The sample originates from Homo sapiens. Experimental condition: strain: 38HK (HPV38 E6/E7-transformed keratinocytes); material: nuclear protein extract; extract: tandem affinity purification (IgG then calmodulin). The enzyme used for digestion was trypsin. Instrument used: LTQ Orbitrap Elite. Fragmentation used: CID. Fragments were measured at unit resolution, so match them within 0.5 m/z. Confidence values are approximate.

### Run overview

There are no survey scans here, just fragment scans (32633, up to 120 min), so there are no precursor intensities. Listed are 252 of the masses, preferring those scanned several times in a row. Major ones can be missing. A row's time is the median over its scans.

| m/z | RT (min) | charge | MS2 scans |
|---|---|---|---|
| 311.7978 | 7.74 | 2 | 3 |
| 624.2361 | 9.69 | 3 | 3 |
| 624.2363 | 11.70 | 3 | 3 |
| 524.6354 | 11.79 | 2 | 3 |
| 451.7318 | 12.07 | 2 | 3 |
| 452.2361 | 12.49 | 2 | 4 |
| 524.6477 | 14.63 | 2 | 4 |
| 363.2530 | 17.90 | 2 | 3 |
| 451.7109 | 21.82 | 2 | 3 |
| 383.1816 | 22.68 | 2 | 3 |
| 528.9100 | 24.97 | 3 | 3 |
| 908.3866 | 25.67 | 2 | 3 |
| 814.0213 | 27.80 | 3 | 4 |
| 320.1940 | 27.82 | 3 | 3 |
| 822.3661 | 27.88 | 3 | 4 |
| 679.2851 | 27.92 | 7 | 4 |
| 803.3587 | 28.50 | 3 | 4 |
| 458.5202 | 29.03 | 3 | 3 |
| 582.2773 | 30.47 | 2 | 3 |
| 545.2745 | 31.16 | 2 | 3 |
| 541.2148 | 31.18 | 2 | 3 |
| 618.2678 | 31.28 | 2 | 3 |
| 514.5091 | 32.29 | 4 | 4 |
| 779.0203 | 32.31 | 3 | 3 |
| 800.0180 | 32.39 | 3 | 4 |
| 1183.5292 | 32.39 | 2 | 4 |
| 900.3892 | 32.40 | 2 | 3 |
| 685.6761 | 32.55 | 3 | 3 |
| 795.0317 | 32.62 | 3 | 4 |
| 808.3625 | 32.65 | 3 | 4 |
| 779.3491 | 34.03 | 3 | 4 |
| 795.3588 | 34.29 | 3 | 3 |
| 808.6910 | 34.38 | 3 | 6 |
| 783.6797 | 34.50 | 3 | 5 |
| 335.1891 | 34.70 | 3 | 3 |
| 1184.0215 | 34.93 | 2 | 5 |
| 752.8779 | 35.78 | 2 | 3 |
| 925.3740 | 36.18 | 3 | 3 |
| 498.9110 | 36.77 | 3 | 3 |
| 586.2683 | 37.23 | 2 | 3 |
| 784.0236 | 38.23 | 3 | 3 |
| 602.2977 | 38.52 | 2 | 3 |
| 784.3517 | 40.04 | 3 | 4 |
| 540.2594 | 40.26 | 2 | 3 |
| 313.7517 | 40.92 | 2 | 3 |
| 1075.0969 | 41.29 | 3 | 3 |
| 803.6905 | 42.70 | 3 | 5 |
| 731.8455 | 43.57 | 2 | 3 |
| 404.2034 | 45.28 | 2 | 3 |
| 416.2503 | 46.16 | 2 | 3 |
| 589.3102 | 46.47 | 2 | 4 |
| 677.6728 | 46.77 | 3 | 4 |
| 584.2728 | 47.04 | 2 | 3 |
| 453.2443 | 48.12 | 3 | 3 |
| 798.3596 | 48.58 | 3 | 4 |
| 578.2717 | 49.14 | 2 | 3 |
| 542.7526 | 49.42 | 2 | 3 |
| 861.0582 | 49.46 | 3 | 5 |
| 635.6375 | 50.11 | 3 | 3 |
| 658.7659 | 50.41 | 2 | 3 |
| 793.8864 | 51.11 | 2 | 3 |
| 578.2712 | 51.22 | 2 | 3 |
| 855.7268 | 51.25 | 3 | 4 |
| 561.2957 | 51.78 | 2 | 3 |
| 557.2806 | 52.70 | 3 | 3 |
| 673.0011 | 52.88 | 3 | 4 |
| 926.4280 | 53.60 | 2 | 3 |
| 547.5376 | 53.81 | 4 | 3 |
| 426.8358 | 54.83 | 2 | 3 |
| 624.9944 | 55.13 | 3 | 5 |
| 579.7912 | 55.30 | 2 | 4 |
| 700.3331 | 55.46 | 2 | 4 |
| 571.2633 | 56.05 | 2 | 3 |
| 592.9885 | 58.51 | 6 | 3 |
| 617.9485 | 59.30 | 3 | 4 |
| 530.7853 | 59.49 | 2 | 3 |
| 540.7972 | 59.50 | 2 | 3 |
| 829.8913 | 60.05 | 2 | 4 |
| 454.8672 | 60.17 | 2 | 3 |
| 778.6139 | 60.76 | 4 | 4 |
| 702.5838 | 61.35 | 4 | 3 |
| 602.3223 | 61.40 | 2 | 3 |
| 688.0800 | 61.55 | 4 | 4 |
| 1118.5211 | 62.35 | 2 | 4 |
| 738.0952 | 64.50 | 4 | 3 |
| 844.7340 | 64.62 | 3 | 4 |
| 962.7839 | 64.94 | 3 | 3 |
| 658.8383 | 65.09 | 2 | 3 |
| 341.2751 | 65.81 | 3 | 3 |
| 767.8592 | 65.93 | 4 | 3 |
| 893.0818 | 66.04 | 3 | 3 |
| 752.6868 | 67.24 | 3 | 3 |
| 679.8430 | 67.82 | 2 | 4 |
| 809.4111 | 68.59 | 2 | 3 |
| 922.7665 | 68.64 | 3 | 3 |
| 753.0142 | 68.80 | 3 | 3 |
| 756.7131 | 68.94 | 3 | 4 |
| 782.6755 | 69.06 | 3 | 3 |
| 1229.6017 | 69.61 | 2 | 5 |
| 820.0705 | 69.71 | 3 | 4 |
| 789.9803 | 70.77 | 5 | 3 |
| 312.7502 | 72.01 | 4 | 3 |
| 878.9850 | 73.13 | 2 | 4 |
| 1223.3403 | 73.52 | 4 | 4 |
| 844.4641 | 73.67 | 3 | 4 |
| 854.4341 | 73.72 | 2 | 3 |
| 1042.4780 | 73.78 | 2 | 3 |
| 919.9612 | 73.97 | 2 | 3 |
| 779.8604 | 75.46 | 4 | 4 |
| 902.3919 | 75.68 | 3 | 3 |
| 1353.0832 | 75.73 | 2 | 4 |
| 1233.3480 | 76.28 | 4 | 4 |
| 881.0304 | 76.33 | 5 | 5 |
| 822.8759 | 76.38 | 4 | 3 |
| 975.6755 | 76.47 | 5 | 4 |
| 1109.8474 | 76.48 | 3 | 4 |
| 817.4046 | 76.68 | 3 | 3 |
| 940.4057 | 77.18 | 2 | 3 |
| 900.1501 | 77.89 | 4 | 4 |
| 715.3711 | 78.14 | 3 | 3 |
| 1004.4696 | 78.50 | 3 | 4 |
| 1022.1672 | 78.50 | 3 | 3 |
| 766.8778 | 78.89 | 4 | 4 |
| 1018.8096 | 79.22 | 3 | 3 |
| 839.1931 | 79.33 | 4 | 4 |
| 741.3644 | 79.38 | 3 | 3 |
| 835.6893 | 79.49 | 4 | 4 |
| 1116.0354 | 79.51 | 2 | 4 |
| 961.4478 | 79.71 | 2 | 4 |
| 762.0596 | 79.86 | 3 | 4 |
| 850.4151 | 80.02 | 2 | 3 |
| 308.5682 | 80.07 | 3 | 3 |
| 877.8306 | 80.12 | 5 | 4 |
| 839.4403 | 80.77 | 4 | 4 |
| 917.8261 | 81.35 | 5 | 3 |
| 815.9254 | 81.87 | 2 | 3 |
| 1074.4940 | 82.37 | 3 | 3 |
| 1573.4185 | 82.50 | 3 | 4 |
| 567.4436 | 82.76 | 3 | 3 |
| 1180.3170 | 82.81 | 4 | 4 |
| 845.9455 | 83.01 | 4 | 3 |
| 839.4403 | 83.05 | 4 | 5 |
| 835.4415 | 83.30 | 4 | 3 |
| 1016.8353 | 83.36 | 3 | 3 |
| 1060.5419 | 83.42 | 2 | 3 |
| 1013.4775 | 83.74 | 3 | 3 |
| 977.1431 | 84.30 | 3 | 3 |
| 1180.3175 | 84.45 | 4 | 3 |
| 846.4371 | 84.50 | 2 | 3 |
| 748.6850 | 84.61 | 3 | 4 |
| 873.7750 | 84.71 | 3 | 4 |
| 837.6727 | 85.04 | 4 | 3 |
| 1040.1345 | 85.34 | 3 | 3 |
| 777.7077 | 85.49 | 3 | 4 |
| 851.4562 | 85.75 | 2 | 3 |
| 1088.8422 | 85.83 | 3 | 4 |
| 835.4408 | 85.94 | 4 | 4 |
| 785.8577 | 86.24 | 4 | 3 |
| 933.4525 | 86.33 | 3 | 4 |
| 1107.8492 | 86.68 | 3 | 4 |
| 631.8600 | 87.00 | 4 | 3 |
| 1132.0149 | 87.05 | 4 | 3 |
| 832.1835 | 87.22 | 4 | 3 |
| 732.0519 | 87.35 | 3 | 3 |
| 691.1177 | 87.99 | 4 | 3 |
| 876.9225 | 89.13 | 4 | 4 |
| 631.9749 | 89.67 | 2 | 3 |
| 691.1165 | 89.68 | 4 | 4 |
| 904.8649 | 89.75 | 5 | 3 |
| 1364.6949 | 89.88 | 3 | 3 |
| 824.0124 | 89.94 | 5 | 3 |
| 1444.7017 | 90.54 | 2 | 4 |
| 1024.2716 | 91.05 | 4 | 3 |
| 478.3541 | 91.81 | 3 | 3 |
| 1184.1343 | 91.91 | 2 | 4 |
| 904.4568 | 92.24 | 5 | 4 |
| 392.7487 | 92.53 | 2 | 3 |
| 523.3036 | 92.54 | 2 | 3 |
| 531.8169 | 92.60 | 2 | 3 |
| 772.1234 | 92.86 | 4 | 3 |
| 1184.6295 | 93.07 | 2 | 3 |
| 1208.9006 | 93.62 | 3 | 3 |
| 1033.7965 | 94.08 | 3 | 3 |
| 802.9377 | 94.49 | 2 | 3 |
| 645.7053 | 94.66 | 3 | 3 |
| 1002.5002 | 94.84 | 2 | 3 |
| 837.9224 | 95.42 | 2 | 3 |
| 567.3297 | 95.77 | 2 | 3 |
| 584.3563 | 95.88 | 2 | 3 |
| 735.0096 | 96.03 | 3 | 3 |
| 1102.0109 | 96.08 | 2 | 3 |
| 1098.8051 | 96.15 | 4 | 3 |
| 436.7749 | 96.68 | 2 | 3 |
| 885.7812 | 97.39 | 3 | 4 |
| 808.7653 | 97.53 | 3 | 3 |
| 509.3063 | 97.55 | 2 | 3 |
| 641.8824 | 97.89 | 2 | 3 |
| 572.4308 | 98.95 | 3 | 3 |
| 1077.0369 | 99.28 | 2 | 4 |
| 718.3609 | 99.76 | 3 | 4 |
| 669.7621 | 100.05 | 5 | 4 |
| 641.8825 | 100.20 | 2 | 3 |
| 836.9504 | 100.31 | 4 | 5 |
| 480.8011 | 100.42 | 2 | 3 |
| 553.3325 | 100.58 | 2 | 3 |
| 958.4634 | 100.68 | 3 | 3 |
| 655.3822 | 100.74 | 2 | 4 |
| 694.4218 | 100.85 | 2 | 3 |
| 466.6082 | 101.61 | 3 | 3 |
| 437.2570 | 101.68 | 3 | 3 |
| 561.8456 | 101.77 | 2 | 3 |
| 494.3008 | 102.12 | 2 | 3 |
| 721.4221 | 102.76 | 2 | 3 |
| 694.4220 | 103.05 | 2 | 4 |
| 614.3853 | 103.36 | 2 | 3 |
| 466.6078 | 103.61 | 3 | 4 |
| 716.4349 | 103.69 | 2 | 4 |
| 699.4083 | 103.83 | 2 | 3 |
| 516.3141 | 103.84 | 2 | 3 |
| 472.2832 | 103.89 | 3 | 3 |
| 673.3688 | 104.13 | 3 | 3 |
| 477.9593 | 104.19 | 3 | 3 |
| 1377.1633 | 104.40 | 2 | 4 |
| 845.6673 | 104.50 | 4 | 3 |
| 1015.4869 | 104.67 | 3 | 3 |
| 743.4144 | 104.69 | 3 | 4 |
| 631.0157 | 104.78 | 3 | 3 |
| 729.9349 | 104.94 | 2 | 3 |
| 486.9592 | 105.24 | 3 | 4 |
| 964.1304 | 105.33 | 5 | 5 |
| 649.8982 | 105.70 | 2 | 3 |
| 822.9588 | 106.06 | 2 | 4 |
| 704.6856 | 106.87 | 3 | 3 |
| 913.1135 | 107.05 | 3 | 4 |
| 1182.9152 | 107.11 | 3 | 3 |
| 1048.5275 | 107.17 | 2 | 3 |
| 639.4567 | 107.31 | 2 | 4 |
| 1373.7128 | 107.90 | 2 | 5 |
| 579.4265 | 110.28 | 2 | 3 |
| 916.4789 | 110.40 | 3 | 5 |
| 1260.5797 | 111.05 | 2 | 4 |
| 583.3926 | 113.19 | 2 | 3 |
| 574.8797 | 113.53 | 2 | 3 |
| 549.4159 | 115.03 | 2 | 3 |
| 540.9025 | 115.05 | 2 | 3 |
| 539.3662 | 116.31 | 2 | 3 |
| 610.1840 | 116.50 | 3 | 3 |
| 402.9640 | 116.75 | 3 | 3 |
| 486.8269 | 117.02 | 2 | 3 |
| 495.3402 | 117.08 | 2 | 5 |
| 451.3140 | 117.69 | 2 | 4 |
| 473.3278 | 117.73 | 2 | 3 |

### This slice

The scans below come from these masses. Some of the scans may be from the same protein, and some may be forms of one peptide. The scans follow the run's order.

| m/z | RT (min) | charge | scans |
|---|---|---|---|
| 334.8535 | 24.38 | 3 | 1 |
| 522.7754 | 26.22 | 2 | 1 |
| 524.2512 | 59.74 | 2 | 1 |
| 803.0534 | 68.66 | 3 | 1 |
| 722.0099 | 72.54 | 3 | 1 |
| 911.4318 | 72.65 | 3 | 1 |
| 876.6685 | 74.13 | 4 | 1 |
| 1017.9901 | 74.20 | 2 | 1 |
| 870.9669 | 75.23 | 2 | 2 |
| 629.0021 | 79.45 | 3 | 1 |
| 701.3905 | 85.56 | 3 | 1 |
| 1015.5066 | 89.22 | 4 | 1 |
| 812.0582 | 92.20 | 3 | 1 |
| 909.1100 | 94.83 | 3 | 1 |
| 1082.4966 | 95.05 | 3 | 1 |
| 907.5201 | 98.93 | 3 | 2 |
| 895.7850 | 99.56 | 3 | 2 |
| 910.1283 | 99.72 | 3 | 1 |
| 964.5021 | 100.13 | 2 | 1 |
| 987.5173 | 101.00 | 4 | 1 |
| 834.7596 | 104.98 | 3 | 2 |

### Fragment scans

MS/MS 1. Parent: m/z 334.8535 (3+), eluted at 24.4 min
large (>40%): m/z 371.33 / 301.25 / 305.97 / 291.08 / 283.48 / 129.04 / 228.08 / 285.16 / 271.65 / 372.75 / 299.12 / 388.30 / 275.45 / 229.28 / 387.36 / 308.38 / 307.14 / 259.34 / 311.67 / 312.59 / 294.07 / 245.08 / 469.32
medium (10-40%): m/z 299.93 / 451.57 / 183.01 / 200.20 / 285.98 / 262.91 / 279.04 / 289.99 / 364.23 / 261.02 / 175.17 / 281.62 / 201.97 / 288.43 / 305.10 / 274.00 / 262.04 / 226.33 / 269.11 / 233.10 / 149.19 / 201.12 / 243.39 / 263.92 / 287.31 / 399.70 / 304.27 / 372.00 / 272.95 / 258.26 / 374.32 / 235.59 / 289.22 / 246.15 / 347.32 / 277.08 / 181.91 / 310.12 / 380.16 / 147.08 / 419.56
Rank 1: EENLELKK
Chance of being right: 60%
Competing matches: another sequence or form - 40%
Source protein: TNFAIP3-interacting protein 1 (TNIP1, Q15025), if the peptide is right
What each peak is:
- y1, 147.08
- y4²⁺ or b2, 259.34
- y2, 275.45
- b5²⁺, 308.38
- y6²⁺, 372.75
- y3, 388.30

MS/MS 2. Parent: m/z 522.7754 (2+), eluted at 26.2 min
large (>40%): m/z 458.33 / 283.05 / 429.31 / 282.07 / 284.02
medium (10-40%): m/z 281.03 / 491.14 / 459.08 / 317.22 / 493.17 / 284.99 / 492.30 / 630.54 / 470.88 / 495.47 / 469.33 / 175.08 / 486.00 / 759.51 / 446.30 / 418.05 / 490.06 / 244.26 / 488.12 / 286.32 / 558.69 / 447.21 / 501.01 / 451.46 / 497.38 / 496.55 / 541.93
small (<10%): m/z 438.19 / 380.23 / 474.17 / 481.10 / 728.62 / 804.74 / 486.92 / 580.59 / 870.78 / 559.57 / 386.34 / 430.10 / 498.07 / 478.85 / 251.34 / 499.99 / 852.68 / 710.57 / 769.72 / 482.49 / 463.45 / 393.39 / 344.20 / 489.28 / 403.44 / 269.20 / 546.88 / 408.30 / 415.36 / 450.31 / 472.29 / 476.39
Rank 1: EREALEAAR
Chance of being right: 99%
Source protein: Unconventional myosin-IXb (MYO9B, Q13459)
What each peak is:
- y1, 175.08
- b2-NH3, 269.20
- b2, 286.32
- y3, 317.22
- y7²⁺, 380.23
- b3, 415.36
- y4, 446.30
- y8²⁺, 458.33
- b4-NH3, 469.33
- y6, 630.54
- b6-H2O, 710.57
- y7, 759.51
- b8-H2O, 852.68

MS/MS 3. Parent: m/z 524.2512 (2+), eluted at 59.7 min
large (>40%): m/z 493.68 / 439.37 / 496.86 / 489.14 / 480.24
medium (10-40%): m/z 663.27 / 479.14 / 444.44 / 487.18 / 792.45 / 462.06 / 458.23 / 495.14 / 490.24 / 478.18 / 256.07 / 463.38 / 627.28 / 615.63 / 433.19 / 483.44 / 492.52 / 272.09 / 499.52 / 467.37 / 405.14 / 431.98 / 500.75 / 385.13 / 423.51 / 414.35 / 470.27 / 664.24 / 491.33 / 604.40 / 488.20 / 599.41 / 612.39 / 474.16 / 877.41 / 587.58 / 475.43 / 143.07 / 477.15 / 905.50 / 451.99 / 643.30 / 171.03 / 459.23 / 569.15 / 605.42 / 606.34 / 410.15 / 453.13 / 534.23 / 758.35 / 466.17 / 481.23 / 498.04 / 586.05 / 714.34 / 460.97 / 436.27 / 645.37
Rank 1: (carb)-VIEETEER
Chance of being right: 40%
Competing matches: another sequence or form - 60%
Source protein: Epiplakin (EPPK1, P58107), if the peptide is right
What each peak is:
- b1, 143.07
- b2, 256.07
- b3, 385.13
- y3, 433.19
- y4, 534.23
- y5, 663.27
- y5 iso1, 664.24
- y6, 792.45
- y7, 905.50

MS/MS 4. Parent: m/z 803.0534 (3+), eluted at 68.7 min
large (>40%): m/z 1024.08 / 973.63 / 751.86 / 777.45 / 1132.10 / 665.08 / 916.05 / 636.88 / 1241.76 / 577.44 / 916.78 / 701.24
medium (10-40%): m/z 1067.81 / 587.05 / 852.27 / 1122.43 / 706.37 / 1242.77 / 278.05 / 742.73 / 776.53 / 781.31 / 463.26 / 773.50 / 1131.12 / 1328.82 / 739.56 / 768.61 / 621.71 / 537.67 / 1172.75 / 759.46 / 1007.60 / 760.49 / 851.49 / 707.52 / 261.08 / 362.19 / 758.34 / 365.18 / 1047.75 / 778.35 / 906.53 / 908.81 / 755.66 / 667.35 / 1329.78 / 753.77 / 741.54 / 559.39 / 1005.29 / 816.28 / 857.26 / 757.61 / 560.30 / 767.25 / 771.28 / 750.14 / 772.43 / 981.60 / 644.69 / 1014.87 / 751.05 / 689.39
Rank 1: ESREDETLLVVETEAENTSQK
Chance of being right: 99%
Source protein: Unconventional myosin-IXb (MYO9B, Q13459)
What each peak is:
- y3, 362.19
- y4, 463.26
- y5-H2O, 559.39
- y5, 577.44
- b10²⁺, 587.05
- y6-NH3, 689.39
- b12²⁺, 701.24
- y6, 706.37
- b13²⁺, 751.86
- y7-H2O, 759.46
- y7, 777.45
- y7 iso1, 778.35
- y14²⁺, 781.31
- b14²⁺, 816.28
- b15²⁺, 851.49
- y8, 906.53
- b16²⁺, 916.05
- y9, 1007.60
- b10, 1172.75

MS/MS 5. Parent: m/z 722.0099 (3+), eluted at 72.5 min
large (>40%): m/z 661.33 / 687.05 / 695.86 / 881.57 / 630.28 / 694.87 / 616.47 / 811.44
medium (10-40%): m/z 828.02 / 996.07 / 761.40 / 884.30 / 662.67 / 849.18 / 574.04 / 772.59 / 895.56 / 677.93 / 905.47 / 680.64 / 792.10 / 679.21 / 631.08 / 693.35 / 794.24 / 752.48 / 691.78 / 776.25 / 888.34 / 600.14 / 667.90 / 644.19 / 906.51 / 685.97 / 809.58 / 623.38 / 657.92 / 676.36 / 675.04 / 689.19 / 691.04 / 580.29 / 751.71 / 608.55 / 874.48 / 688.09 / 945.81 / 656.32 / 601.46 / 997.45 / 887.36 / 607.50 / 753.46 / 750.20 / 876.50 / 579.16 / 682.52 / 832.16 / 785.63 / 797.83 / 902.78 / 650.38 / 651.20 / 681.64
Rank 1: REFQLDLDEIEN(deam)DNGTVR
Chance of being right: 55%
Competing matches: REFQLDLDEIENDN(deam)GTVR - 40%
Source protein: Cytoskeleton-associated protein 5 (CKAP5, Q14008)
What each peak is (first sequence):
- b9²⁺ or y10²⁺, 574.04
- b10²⁺, 630.28
- y6, 661.33
- b11²⁺, 694.87
- b12²⁺, 752.48
- y7, 776.25
- b15²⁺, 895.56
- y8, 905.47
- y8 iso1, 906.51

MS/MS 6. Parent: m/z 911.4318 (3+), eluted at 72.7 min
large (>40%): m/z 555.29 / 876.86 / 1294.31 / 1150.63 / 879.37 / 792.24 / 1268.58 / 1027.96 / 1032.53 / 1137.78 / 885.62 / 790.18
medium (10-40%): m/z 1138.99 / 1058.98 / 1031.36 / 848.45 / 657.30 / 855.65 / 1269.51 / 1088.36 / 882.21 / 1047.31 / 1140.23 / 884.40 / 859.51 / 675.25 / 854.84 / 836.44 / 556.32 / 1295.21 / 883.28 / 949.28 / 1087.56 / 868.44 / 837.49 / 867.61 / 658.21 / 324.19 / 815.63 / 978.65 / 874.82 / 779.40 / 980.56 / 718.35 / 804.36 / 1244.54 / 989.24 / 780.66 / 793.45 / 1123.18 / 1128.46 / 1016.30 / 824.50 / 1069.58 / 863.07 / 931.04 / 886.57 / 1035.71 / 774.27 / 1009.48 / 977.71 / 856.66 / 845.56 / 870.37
Rank 1: ADVNAQSSTGNTALTYAC(cam)AGGYVDVVK
Chance of being right: 90%
Source protein: Ankyrin repeat domain-containing protein 17 (ANKRD17, O75179)
What each peak is:
- y7, 779.40
- b17-H2O²⁺, 824.50
- y8, 836.44
- b19²⁺, 949.28
- b20²⁺, 977.71
- y19²⁺, 980.56
- b22²⁺, 1087.56
- b12-H2O or b23-H2O²⁺, 1128.46
- b25²⁺, 1244.54

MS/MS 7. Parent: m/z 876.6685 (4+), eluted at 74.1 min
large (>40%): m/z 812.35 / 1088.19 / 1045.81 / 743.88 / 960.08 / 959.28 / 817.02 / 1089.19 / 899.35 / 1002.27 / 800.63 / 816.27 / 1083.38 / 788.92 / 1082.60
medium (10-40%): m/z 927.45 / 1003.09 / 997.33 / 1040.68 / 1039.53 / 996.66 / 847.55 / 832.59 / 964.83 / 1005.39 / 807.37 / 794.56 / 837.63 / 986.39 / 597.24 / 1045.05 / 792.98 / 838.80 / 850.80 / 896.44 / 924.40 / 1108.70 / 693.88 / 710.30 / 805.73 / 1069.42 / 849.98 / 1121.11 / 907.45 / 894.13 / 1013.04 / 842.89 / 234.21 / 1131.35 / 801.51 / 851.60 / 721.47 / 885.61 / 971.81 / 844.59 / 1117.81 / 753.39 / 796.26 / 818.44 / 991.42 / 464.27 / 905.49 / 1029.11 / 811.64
Rank 1: LEQEEYQGEGITWHNIGYTDNVGC(cam)IHLISK
Chance of being right: 90%
Source protein: Unconventional myosin-IXb (MYO9B, Q13459)
What each peak is:
- y2, 234.21
- y8²⁺, 464.27
- y5, 597.24
- y6, 710.30
- y14²⁺, 788.92
- b14²⁺, 850.80
- y8, 927.45
- b16²⁺, 964.83
- y26³⁺, 1002.27
- y28³⁺, 1088.19

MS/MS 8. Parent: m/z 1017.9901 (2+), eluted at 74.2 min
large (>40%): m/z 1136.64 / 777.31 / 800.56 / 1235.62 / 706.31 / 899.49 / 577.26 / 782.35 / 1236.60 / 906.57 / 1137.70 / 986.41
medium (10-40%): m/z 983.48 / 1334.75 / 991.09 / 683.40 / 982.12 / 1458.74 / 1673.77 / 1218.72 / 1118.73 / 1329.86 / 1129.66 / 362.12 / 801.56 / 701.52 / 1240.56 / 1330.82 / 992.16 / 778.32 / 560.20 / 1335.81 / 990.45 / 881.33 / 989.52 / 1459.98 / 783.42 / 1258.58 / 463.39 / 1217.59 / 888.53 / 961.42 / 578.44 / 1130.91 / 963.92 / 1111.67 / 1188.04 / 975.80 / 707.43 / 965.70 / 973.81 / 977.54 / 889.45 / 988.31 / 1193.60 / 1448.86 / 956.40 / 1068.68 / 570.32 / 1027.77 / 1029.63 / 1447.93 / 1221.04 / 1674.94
Against scan 4, the neutral mass is about 372.17 Da lighter. Shared peaks include that scan's y3, y4, y5, y6, y7 and y8. Moved by the same mass: that scan's b10 to 800.56 (b7 here).
Rank 1: EDETLLVVETEAENTSQK
Chance of being right: 99%
Source protein: Unconventional myosin-IXb (MYO9B, Q13459)
What each peak is:
- y3, 362.12
- y4, 463.39
- b5-H2O, 570.32
- y5, 577.26
- y5 iso1, 578.44
- b6-H2O, 683.40
- b6, 701.52
- y6, 706.31
- y6 iso1, 707.43
- y7, 777.31
- y7 iso1, 778.32
- b7-H2O, 782.35
- b7-H2O iso1, 783.42
- b7, 800.56
- b7 iso1, 801.56
- b8-H2O, 881.33
- y8-H2O, 888.53
- b8, 899.49
- y8, 906.57
- y9-H2O, 989.52
- y9-NH3, 990.45
- b10-H2O, 1111.67
- b10, 1129.66
- y10, 1136.64
- y10 iso1, 1137.70
- y11-H2O, 1217.59
- y11, 1235.62
- y11 iso1, 1236.60
- b11-H2O, 1240.56
- b11, 1258.58
- b12, 1329.86
- b12 iso1, 1330.82
- y12, 1334.75
- y12 iso1, 1335.81
- y13, 1447.93
- y13 iso1, 1448.86
- b13, 1458.74
- b15, 1673.77
- b15 iso1, 1674.94

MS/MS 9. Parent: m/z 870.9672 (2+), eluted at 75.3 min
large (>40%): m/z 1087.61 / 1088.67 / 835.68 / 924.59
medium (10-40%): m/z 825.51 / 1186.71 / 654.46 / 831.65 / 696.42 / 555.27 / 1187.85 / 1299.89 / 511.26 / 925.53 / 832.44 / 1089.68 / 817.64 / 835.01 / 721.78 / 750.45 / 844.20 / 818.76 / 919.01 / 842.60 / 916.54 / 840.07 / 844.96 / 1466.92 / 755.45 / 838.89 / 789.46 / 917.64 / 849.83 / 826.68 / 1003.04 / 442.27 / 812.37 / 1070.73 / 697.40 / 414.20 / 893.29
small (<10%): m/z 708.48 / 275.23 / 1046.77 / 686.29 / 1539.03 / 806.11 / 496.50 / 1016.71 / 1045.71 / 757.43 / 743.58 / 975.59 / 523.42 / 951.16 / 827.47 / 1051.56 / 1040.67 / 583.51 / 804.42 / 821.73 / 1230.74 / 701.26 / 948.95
Rank 1: GLEAALVYVENAHVAGK
Chance of being right: 99%
Source protein: Cytoskeleton-associated protein 5 (CKAP5, Q14008)
What each peak is:
- y3, 275.23
- b5, 442.27
- y5, 511.26
- b6, 555.27
- b7, 654.46
- y7, 696.42
- y7 iso1, 697.40
- b8, 817.64
- y8, 825.51
- y8 iso1, 826.68
- y16²⁺, 842.60
- b9, 916.54
- y9, 924.59
- y9 iso1, 925.53
- b10, 1045.71
- y10, 1087.61
- y10 iso1, 1088.67
- y11, 1186.71
- y11 iso1, 1187.85
- b12, 1230.74
- y12, 1299.89
- b14, 1466.92

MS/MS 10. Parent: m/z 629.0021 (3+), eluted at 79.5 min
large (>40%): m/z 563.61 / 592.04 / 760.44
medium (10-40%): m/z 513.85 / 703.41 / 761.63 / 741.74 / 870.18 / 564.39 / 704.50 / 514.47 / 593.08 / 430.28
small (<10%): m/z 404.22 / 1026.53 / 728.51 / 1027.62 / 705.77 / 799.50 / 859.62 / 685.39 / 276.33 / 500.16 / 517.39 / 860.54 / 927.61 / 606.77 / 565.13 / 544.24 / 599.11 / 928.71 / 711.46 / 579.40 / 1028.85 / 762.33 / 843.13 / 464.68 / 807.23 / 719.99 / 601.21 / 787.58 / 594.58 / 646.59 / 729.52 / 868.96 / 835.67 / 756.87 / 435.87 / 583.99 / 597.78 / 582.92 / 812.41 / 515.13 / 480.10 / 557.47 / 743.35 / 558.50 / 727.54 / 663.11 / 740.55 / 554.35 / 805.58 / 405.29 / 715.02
Rank 1: LSVEEAVAAGVVGGEIQEK
Chance of being right: 99%
Source protein: Epiplakin (EPPK1, P58107)
What each peak is:
- y2, 276.33
- y3, 404.22
- y3 iso1, 405.29
- y8²⁺, 430.28
- b11²⁺, 513.85
- y4, 517.39
- b12²⁺, 563.61
- y12²⁺, 579.40
- b13²⁺, 592.04
- y6, 703.41
- y6 iso1, 704.50
- b7, 728.51
- b7 iso1, 729.52
- b16²⁺, 741.74
- y7, 760.44
- y7 iso1, 761.63
- b8, 799.50
- y17²⁺, 843.13
- y8, 859.62
- b18²⁺, 870.18
- b10, 927.61
- b11, 1026.53
- b11 iso1, 1027.62

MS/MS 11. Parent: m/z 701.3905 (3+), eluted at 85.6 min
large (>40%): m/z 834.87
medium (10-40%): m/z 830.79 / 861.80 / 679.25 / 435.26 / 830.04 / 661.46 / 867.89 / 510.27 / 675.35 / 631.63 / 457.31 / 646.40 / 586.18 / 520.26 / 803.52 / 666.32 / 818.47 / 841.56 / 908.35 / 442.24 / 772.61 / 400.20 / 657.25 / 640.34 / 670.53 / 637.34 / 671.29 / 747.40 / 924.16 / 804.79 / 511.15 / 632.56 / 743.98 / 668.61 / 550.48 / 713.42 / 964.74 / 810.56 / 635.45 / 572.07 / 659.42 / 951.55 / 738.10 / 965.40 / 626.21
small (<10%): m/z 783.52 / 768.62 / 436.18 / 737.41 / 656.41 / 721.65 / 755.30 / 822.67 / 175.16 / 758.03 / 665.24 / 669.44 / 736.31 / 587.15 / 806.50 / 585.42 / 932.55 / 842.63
Rank 1: VRLELTELEAIREDFLR
Chance of being right: 99%
Source protein: TBC1 domain family member 2B (TBC1D2B, Q9UPU7)
What each peak is:
- y1, 175.16
- y3, 435.26
- y3 iso1, 436.18
- y8²⁺, 510.27
- y4, 550.48
- y10²⁺, 631.63
- y5, 679.25
- b14²⁺, 834.87
- b7, 841.56
- b7 iso1, 842.63
- y15²⁺, 924.16
- b16²⁺, 964.74

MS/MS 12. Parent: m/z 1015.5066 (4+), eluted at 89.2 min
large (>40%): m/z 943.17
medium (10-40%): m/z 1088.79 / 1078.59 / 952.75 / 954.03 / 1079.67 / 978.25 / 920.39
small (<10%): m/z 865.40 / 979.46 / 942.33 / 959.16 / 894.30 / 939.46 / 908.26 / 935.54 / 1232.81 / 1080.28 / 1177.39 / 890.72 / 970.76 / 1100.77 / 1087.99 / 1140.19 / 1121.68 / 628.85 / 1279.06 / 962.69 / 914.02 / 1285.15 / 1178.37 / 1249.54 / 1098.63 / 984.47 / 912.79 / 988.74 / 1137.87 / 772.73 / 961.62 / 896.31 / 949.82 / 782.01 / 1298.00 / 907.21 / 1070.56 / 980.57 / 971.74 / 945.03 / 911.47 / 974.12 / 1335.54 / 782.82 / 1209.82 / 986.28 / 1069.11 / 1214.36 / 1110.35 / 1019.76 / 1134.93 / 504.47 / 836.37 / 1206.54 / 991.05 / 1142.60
Rank 1: GGHTSVVC(cam)YLLDYPNNLLSAPPPDVTQ(deam)LTPPSHDLNR
Chance of being right: 35%
Competing matches: GGHTSVVC(cam)YLLDYPNNLLSAPPPDVTQLTPPSHDLN(deam)R - 15%; GGHTSVVC(cam)YLLDYPNNLLSAPPPDVTQLTPPSHDLNR at M+1 - 10%; another sequence or form - 40%
Source protein: Ankyrin repeat domain-containing protein 17 (ANKRD17, O75179), if the peptide is right
What each peak is (first sequence):
- y24³⁺, 865.40
- y8, 935.54
- y17²⁺, 943.17
- b17²⁺, 952.75
- y18²⁺, 978.25
- y20²⁺, 1078.59

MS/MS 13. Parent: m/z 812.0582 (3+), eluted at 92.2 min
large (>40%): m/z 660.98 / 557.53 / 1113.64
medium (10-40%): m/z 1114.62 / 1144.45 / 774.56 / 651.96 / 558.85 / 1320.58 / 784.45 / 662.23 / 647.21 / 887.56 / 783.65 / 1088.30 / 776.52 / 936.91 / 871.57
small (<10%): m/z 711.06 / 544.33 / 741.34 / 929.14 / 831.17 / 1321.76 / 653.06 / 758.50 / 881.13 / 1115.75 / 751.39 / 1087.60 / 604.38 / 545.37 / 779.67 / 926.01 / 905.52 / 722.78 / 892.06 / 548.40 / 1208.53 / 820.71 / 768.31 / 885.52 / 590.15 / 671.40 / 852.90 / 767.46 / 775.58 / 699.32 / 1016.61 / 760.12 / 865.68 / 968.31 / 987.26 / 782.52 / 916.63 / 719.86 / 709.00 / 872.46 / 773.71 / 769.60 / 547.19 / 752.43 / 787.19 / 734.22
Rank 1: QQADFDDLC(cam)NLPELTEGNLLK at M+1
Chance of being right: 90%
Source protein: Unconventional myosin-IXb (MYO9B, Q13459)
What each peak is:
- y5, 544.33
- y10²⁺, 557.53
- b10²⁺, 604.38
- b11-H2O²⁺, 651.96
- b11²⁺, 660.98
- y7, 774.56
- y7 iso1, 775.58
- y8, 887.56
- y9, 1016.61
- b19²⁺, 1087.60
- y10, 1113.64
- y10 iso1, 1114.62
- b11, 1320.58
- b11 iso1, 1321.76

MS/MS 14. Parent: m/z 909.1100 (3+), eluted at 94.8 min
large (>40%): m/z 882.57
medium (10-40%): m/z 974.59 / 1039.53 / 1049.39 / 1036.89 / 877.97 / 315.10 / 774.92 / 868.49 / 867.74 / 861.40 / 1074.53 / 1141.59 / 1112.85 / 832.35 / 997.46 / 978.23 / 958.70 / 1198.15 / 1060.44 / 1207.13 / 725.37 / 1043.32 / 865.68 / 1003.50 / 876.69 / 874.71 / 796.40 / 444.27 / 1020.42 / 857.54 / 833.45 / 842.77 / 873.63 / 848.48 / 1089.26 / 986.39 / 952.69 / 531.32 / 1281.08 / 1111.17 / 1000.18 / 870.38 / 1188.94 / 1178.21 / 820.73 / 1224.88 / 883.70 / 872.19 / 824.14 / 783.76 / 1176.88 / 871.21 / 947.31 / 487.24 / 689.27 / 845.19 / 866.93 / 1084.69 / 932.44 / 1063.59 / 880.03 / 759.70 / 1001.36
Rank 1: AEQDSTTVAAFASSLVSGLNSSASEPAK
Chance of being right: 90%
Source protein: N(6)-adenosine-methyltransferase catalytic subunit METTL3 (METTL3, Q86U44)
What each peak is:
- y3, 315.10
- y4 or b4, 444.27
- y5 or b5, 531.32
- y7, 689.27
- b8, 832.35
- y18²⁺, 876.69
- b10, 974.59
- y10, 1003.50
- y11, 1060.44
- y24²⁺ or b24²⁺, 1141.59

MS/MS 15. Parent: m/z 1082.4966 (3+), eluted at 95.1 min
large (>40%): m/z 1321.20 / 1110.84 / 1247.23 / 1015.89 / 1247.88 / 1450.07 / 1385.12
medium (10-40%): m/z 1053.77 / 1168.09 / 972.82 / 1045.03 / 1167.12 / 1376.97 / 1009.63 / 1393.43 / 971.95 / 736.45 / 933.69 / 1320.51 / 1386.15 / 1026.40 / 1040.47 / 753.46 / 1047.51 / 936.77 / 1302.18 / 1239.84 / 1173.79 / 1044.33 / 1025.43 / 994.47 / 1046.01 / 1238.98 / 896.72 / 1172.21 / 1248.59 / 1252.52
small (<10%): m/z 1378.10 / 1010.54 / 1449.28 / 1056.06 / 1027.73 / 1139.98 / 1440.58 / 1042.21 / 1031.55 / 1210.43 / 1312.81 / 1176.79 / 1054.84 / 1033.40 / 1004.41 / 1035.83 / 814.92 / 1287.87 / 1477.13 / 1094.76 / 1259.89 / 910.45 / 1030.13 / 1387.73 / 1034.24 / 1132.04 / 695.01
Rank 1: NSFEQFC(cam)INYANEQLQYYFNQHIFK
Chance of being right: 99%
Source protein: Unconventional myosin-IXb (MYO9B, Q13459)
What each peak is:
- b6, 753.46
- y12²⁺, 814.92
- y7, 933.69
- y14²⁺, 936.77
- y15²⁺, 971.95
- y23³⁺, 1015.89
- b8, 1026.40
- y16²⁺, 1053.77
- y17²⁺, 1110.84
- y18²⁺, 1167.12
- y19²⁺, 1247.23
- y9, 1259.89
- b20²⁺, 1287.87
- y21²⁺, 1385.12
- y10, 1387.73
- y22²⁺, 1449.28
- b23²⁺, 1477.13

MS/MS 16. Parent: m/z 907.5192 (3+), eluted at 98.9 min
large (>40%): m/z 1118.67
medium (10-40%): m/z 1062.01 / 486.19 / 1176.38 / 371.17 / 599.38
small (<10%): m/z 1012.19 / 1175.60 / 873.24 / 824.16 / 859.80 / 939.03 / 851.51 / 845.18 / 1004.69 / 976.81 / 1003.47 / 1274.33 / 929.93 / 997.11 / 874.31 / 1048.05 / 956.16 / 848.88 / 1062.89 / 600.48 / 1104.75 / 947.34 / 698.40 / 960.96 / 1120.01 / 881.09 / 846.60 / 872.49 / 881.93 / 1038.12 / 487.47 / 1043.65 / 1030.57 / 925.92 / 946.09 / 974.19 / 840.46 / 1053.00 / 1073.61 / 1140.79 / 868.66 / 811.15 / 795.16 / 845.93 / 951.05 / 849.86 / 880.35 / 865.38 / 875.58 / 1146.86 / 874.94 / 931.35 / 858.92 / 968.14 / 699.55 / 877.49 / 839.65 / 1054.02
Rank 1: (cam)-GVLRPGTALVLLEAQAATGFVIDPVR
Chance of being right: 30%
Competing matches: another sequence or form - 70%
Source protein: Epiplakin (EPPK1, P58107), if the peptide is right
What each peak is:
- y3, 371.17
- y4, 486.19
- y5, 599.38
- y5 iso1, 600.48
- y6, 698.40
- b16²⁺, 824.16
- b20²⁺, 1012.19
- b21²⁺, 1062.01
- b23²⁺, 1175.60

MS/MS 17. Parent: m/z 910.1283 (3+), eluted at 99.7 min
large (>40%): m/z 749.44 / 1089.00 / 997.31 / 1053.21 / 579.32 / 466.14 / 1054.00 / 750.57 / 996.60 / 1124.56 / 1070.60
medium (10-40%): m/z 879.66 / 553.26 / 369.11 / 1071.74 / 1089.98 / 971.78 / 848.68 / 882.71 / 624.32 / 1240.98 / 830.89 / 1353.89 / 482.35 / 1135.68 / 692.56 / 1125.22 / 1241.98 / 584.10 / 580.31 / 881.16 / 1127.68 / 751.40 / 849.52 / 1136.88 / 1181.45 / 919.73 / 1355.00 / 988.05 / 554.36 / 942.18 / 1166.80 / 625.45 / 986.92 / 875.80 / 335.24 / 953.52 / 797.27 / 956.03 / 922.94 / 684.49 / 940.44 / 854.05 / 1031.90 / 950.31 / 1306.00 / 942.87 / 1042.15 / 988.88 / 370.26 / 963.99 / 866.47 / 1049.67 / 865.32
Rank 1: (pyro)-QEQLAAIYAVLEHLPEANHNSLER
Chance of being right: 90%
Source protein: Unconventional myosin-IXb (MYO9B, Q13459)
What each peak is:
- b3, 369.11
- b3 iso1, 370.26
- b4, 482.35
- b5, 553.26
- b5 iso1, 554.36
- b6, 624.32
- b6 iso1, 625.45
- y15²⁺, 879.66
- y8, 940.44
- b9-H2O, 953.52
- y17²⁺, 996.60
- y18²⁺, 1053.21
- b10, 1070.60
- b10 iso1, 1071.74
- y19²⁺, 1089.00
- y20²⁺, 1124.56

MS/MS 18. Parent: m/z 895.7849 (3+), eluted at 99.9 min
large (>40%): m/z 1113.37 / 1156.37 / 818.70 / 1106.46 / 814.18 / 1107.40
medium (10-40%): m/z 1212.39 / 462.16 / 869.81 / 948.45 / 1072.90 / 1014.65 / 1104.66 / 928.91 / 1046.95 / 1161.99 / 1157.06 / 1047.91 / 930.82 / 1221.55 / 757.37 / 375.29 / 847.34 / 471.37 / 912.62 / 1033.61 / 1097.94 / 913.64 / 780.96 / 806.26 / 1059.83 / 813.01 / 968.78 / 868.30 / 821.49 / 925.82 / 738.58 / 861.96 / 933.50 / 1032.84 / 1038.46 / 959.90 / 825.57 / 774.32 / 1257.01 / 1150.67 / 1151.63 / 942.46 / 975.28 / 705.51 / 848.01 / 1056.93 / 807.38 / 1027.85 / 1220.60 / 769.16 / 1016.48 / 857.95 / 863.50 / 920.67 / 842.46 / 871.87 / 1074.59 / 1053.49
Rank 1: (cam)-GQFQGRPVSVWDVLFSSYLSEAR
Chance of being right: 35%
Competing matches: another sequence or form - 65%
Source protein: Epiplakin (EPPK1, P58107), if the peptide is right
What each peak is:
- y3, 375.29
- y4, 462.16
- y6, 738.58
- b13²⁺, 757.37
- b14²⁺, 814.18
- y7, 825.57
- y8, 912.62
- b9, 1014.65
- b20²⁺, 1156.37
- b21²⁺, 1220.60

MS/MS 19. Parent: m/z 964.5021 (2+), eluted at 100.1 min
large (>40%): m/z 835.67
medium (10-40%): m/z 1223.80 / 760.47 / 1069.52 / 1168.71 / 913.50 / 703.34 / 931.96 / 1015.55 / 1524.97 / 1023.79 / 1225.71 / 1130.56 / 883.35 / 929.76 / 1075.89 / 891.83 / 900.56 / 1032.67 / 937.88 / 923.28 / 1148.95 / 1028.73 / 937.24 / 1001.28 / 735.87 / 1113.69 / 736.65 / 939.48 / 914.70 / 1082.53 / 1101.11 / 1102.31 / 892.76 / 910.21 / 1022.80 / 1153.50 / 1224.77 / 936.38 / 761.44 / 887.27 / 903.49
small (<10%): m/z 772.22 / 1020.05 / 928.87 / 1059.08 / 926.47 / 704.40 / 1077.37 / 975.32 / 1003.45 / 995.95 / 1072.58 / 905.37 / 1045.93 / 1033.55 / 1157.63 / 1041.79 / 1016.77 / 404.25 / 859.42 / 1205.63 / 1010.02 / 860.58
Rank 1: (carb)-LSVEEAVAAGVVGGEIQEK
Chance of being right: 40%
Competing matches: another sequence or form - 60%
Source protein: Epiplakin (EPPK1, P58107), if the peptide is right
What each peak is:
- y3, 404.25
- y6, 703.34
- y6 iso1, 704.40
- y7, 760.47
- y7 iso1, 761.44
- y8, 859.42
- b9, 913.50
- b9 iso1, 914.70
- y10, 1015.55
- b11, 1069.52
- y12, 1157.63
- b12, 1168.71
- b13, 1225.71
- b16, 1524.97

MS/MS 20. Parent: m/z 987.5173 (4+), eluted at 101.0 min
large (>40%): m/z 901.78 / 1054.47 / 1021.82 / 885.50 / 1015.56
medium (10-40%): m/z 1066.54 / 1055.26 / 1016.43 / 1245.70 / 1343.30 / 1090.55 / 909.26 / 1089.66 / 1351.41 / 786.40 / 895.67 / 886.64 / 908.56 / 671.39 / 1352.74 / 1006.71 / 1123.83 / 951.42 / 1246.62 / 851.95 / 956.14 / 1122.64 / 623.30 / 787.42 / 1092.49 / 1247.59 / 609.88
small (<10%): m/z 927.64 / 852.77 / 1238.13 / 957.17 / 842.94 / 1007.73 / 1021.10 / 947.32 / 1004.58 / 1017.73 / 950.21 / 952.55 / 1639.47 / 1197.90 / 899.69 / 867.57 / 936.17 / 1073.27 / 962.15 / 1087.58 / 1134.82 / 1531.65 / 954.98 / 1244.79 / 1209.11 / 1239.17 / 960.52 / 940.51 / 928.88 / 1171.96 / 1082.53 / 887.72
Rank 1: SFFQAATEHLLPMGTALPLLEAQAATHTLVDPITGQR at M+1
Chance of being right: 80%
Competing matches: SFFQAATEHLLPMGTALPLLEAQ(deam)AATHTLVDPITGQR - 5%
Source protein: Epiplakin (EPPK1, P58107)
What each peak is (first sequence):
- b11²⁺, 623.30
- y6, 671.39
- y7, 786.40
- y7 iso1, 787.42
- b16²⁺, 851.95
- y8-H2O, 867.57
- y8, 885.50
- y8 iso1, 886.64
- b17²⁺, 908.56
- b27³⁺, 950.21
- b19-H2O²⁺, 1004.58
- y19²⁺, 1017.73
- b30³⁺, 1054.47
- y20²⁺, 1066.54
- y10-NH3, 1082.53
- y21²⁺ or y32³⁺, 1122.64
- b21²⁺, 1134.82
- y35³⁺, 1238.13
- b11, 1245.70
- b11 iso1, 1246.62
- y26²⁺, 1351.41
- b29²⁺, 1531.65

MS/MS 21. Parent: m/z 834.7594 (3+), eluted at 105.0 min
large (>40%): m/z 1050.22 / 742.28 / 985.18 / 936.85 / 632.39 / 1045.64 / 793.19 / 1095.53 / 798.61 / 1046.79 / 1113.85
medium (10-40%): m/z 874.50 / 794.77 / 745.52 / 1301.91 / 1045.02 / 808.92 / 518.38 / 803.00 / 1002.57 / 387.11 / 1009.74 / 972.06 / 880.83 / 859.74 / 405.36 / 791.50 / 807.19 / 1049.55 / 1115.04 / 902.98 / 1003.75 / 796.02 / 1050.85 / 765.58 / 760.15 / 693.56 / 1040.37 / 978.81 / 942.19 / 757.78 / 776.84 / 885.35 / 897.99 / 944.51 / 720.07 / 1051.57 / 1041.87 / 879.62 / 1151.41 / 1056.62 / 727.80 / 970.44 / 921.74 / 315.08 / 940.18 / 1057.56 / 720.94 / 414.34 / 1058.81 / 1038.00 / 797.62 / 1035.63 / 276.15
Rank 1: NSLVAEEAELMITVQELNLEEK
Chance of being right: 99%
Source protein: [F-actin]-monooxygenase MICAL1 (MICAL1, Q8TDZ2)
What each peak is:
- y2, 276.15
- b3, 315.08
- y3, 405.36
- b4, 414.34
- y4, 518.38
- y5, 632.39
- y6, 745.52
- y7, 874.50
- b16²⁺, 879.62
- y15²⁺, 880.83
- y8, 1002.57
- y17²⁺, 1009.74
- y18²⁺, 1045.02
- b19²⁺, 1049.55
- b10, 1056.62
- y20²⁺, 1151.41

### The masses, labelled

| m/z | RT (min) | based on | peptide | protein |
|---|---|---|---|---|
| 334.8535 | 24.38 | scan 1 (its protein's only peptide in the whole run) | EENLELKK (uncertain) | TNIP1, if the peptide is right (rests on one peptide) |
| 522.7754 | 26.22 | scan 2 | EREALEAAR | MYO9B |
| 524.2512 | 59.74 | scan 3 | (carb)-VIEETEER (only a guess) | EPPK1, if the peptide is right |
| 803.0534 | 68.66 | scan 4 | ESREDETLLVVETEAENTSQK | MYO9B |
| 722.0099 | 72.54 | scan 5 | REFQLDLDEIEN(deam)DNGTVR (site uncertain) | CKAP5 |
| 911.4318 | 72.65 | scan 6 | ADVNAQSSTGNTALTYAC(cam)AGGYVDVVK | ANKRD17 |
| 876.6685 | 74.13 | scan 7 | LEQEEYQGEGITWHNIGYTDNVGC(cam)IHLISK | MYO9B |
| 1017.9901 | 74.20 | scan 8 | EDETLLVVETEAENTSQK | MYO9B |
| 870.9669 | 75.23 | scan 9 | GLEAALVYVENAHVAGK | CKAP5 |
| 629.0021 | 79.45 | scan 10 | LSVEEAVAAGVVGGEIQEK | EPPK1 |
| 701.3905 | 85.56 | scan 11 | VRLELTELEAIREDFLR | TBC1D2B |
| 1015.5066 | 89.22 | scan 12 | GGHTSVVC(cam)YLLDYPNNLLSAPPPDVTQ(deam)LTPPSHDLNR (only a guess) | ANKRD17, if the peptide is right |
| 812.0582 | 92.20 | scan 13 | QQADFDDLC(cam)NLPELTEGNLLK at M+1 | MYO9B |
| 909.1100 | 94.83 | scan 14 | AEQDSTTVAAFASSLVSGLNSSASEPAK | METTL3 |
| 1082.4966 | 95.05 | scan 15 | NSFEQFC(cam)INYANEQLQYYFNQHIFK | MYO9B |
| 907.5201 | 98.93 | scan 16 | (cam)-GVLRPGTALVLLEAQAATGFVIDPVR (only a guess) | EPPK1, if the peptide is right |
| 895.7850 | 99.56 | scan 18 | (cam)-GQFQGRPVSVWDVLFSSYLSEAR (only a guess) | EPPK1, if the peptide is right |
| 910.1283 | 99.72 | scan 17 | (pyro)-QEQLAAIYAVLEHLPEANHNSLER | MYO9B |
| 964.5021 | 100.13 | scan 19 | (carb)-LSVEEAVAAGVVGGEIQEK (only a guess) | EPPK1, if the peptide is right |
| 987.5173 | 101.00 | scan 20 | SFFQAATEHLLPMGTALPLLEAQAATHTLVDPITGQR at M+1 (modification uncertain) | EPPK1 |
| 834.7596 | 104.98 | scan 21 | NSLVAEEAELMITVQELNLEEK | MICAL1 |

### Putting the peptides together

- Scans 2, 4, 7, 8, 13, 15 and 17: 7 peptides of Unconventional myosin-IXb (MYO9B, Q13459). These scans cover residues 144-164, 530-584, 1058-1066, 1196-1216 and 1801-1824 of its 2157 residues.
- Scans 5 and 9: 2 peptides of Cytoskeleton-associated protein 5 (CKAP5, Q14008). These scans cover residues 68-84 and 1482-1499 of its 2032 residues.
- Scans 10 and 20: 2 peptides of Epiplakin (EPPK1, P58107). These scans cover residues 300-336 and 2281-2299 of its 5088 residues. Scans 3, 16, 18 and 19 may belong here too.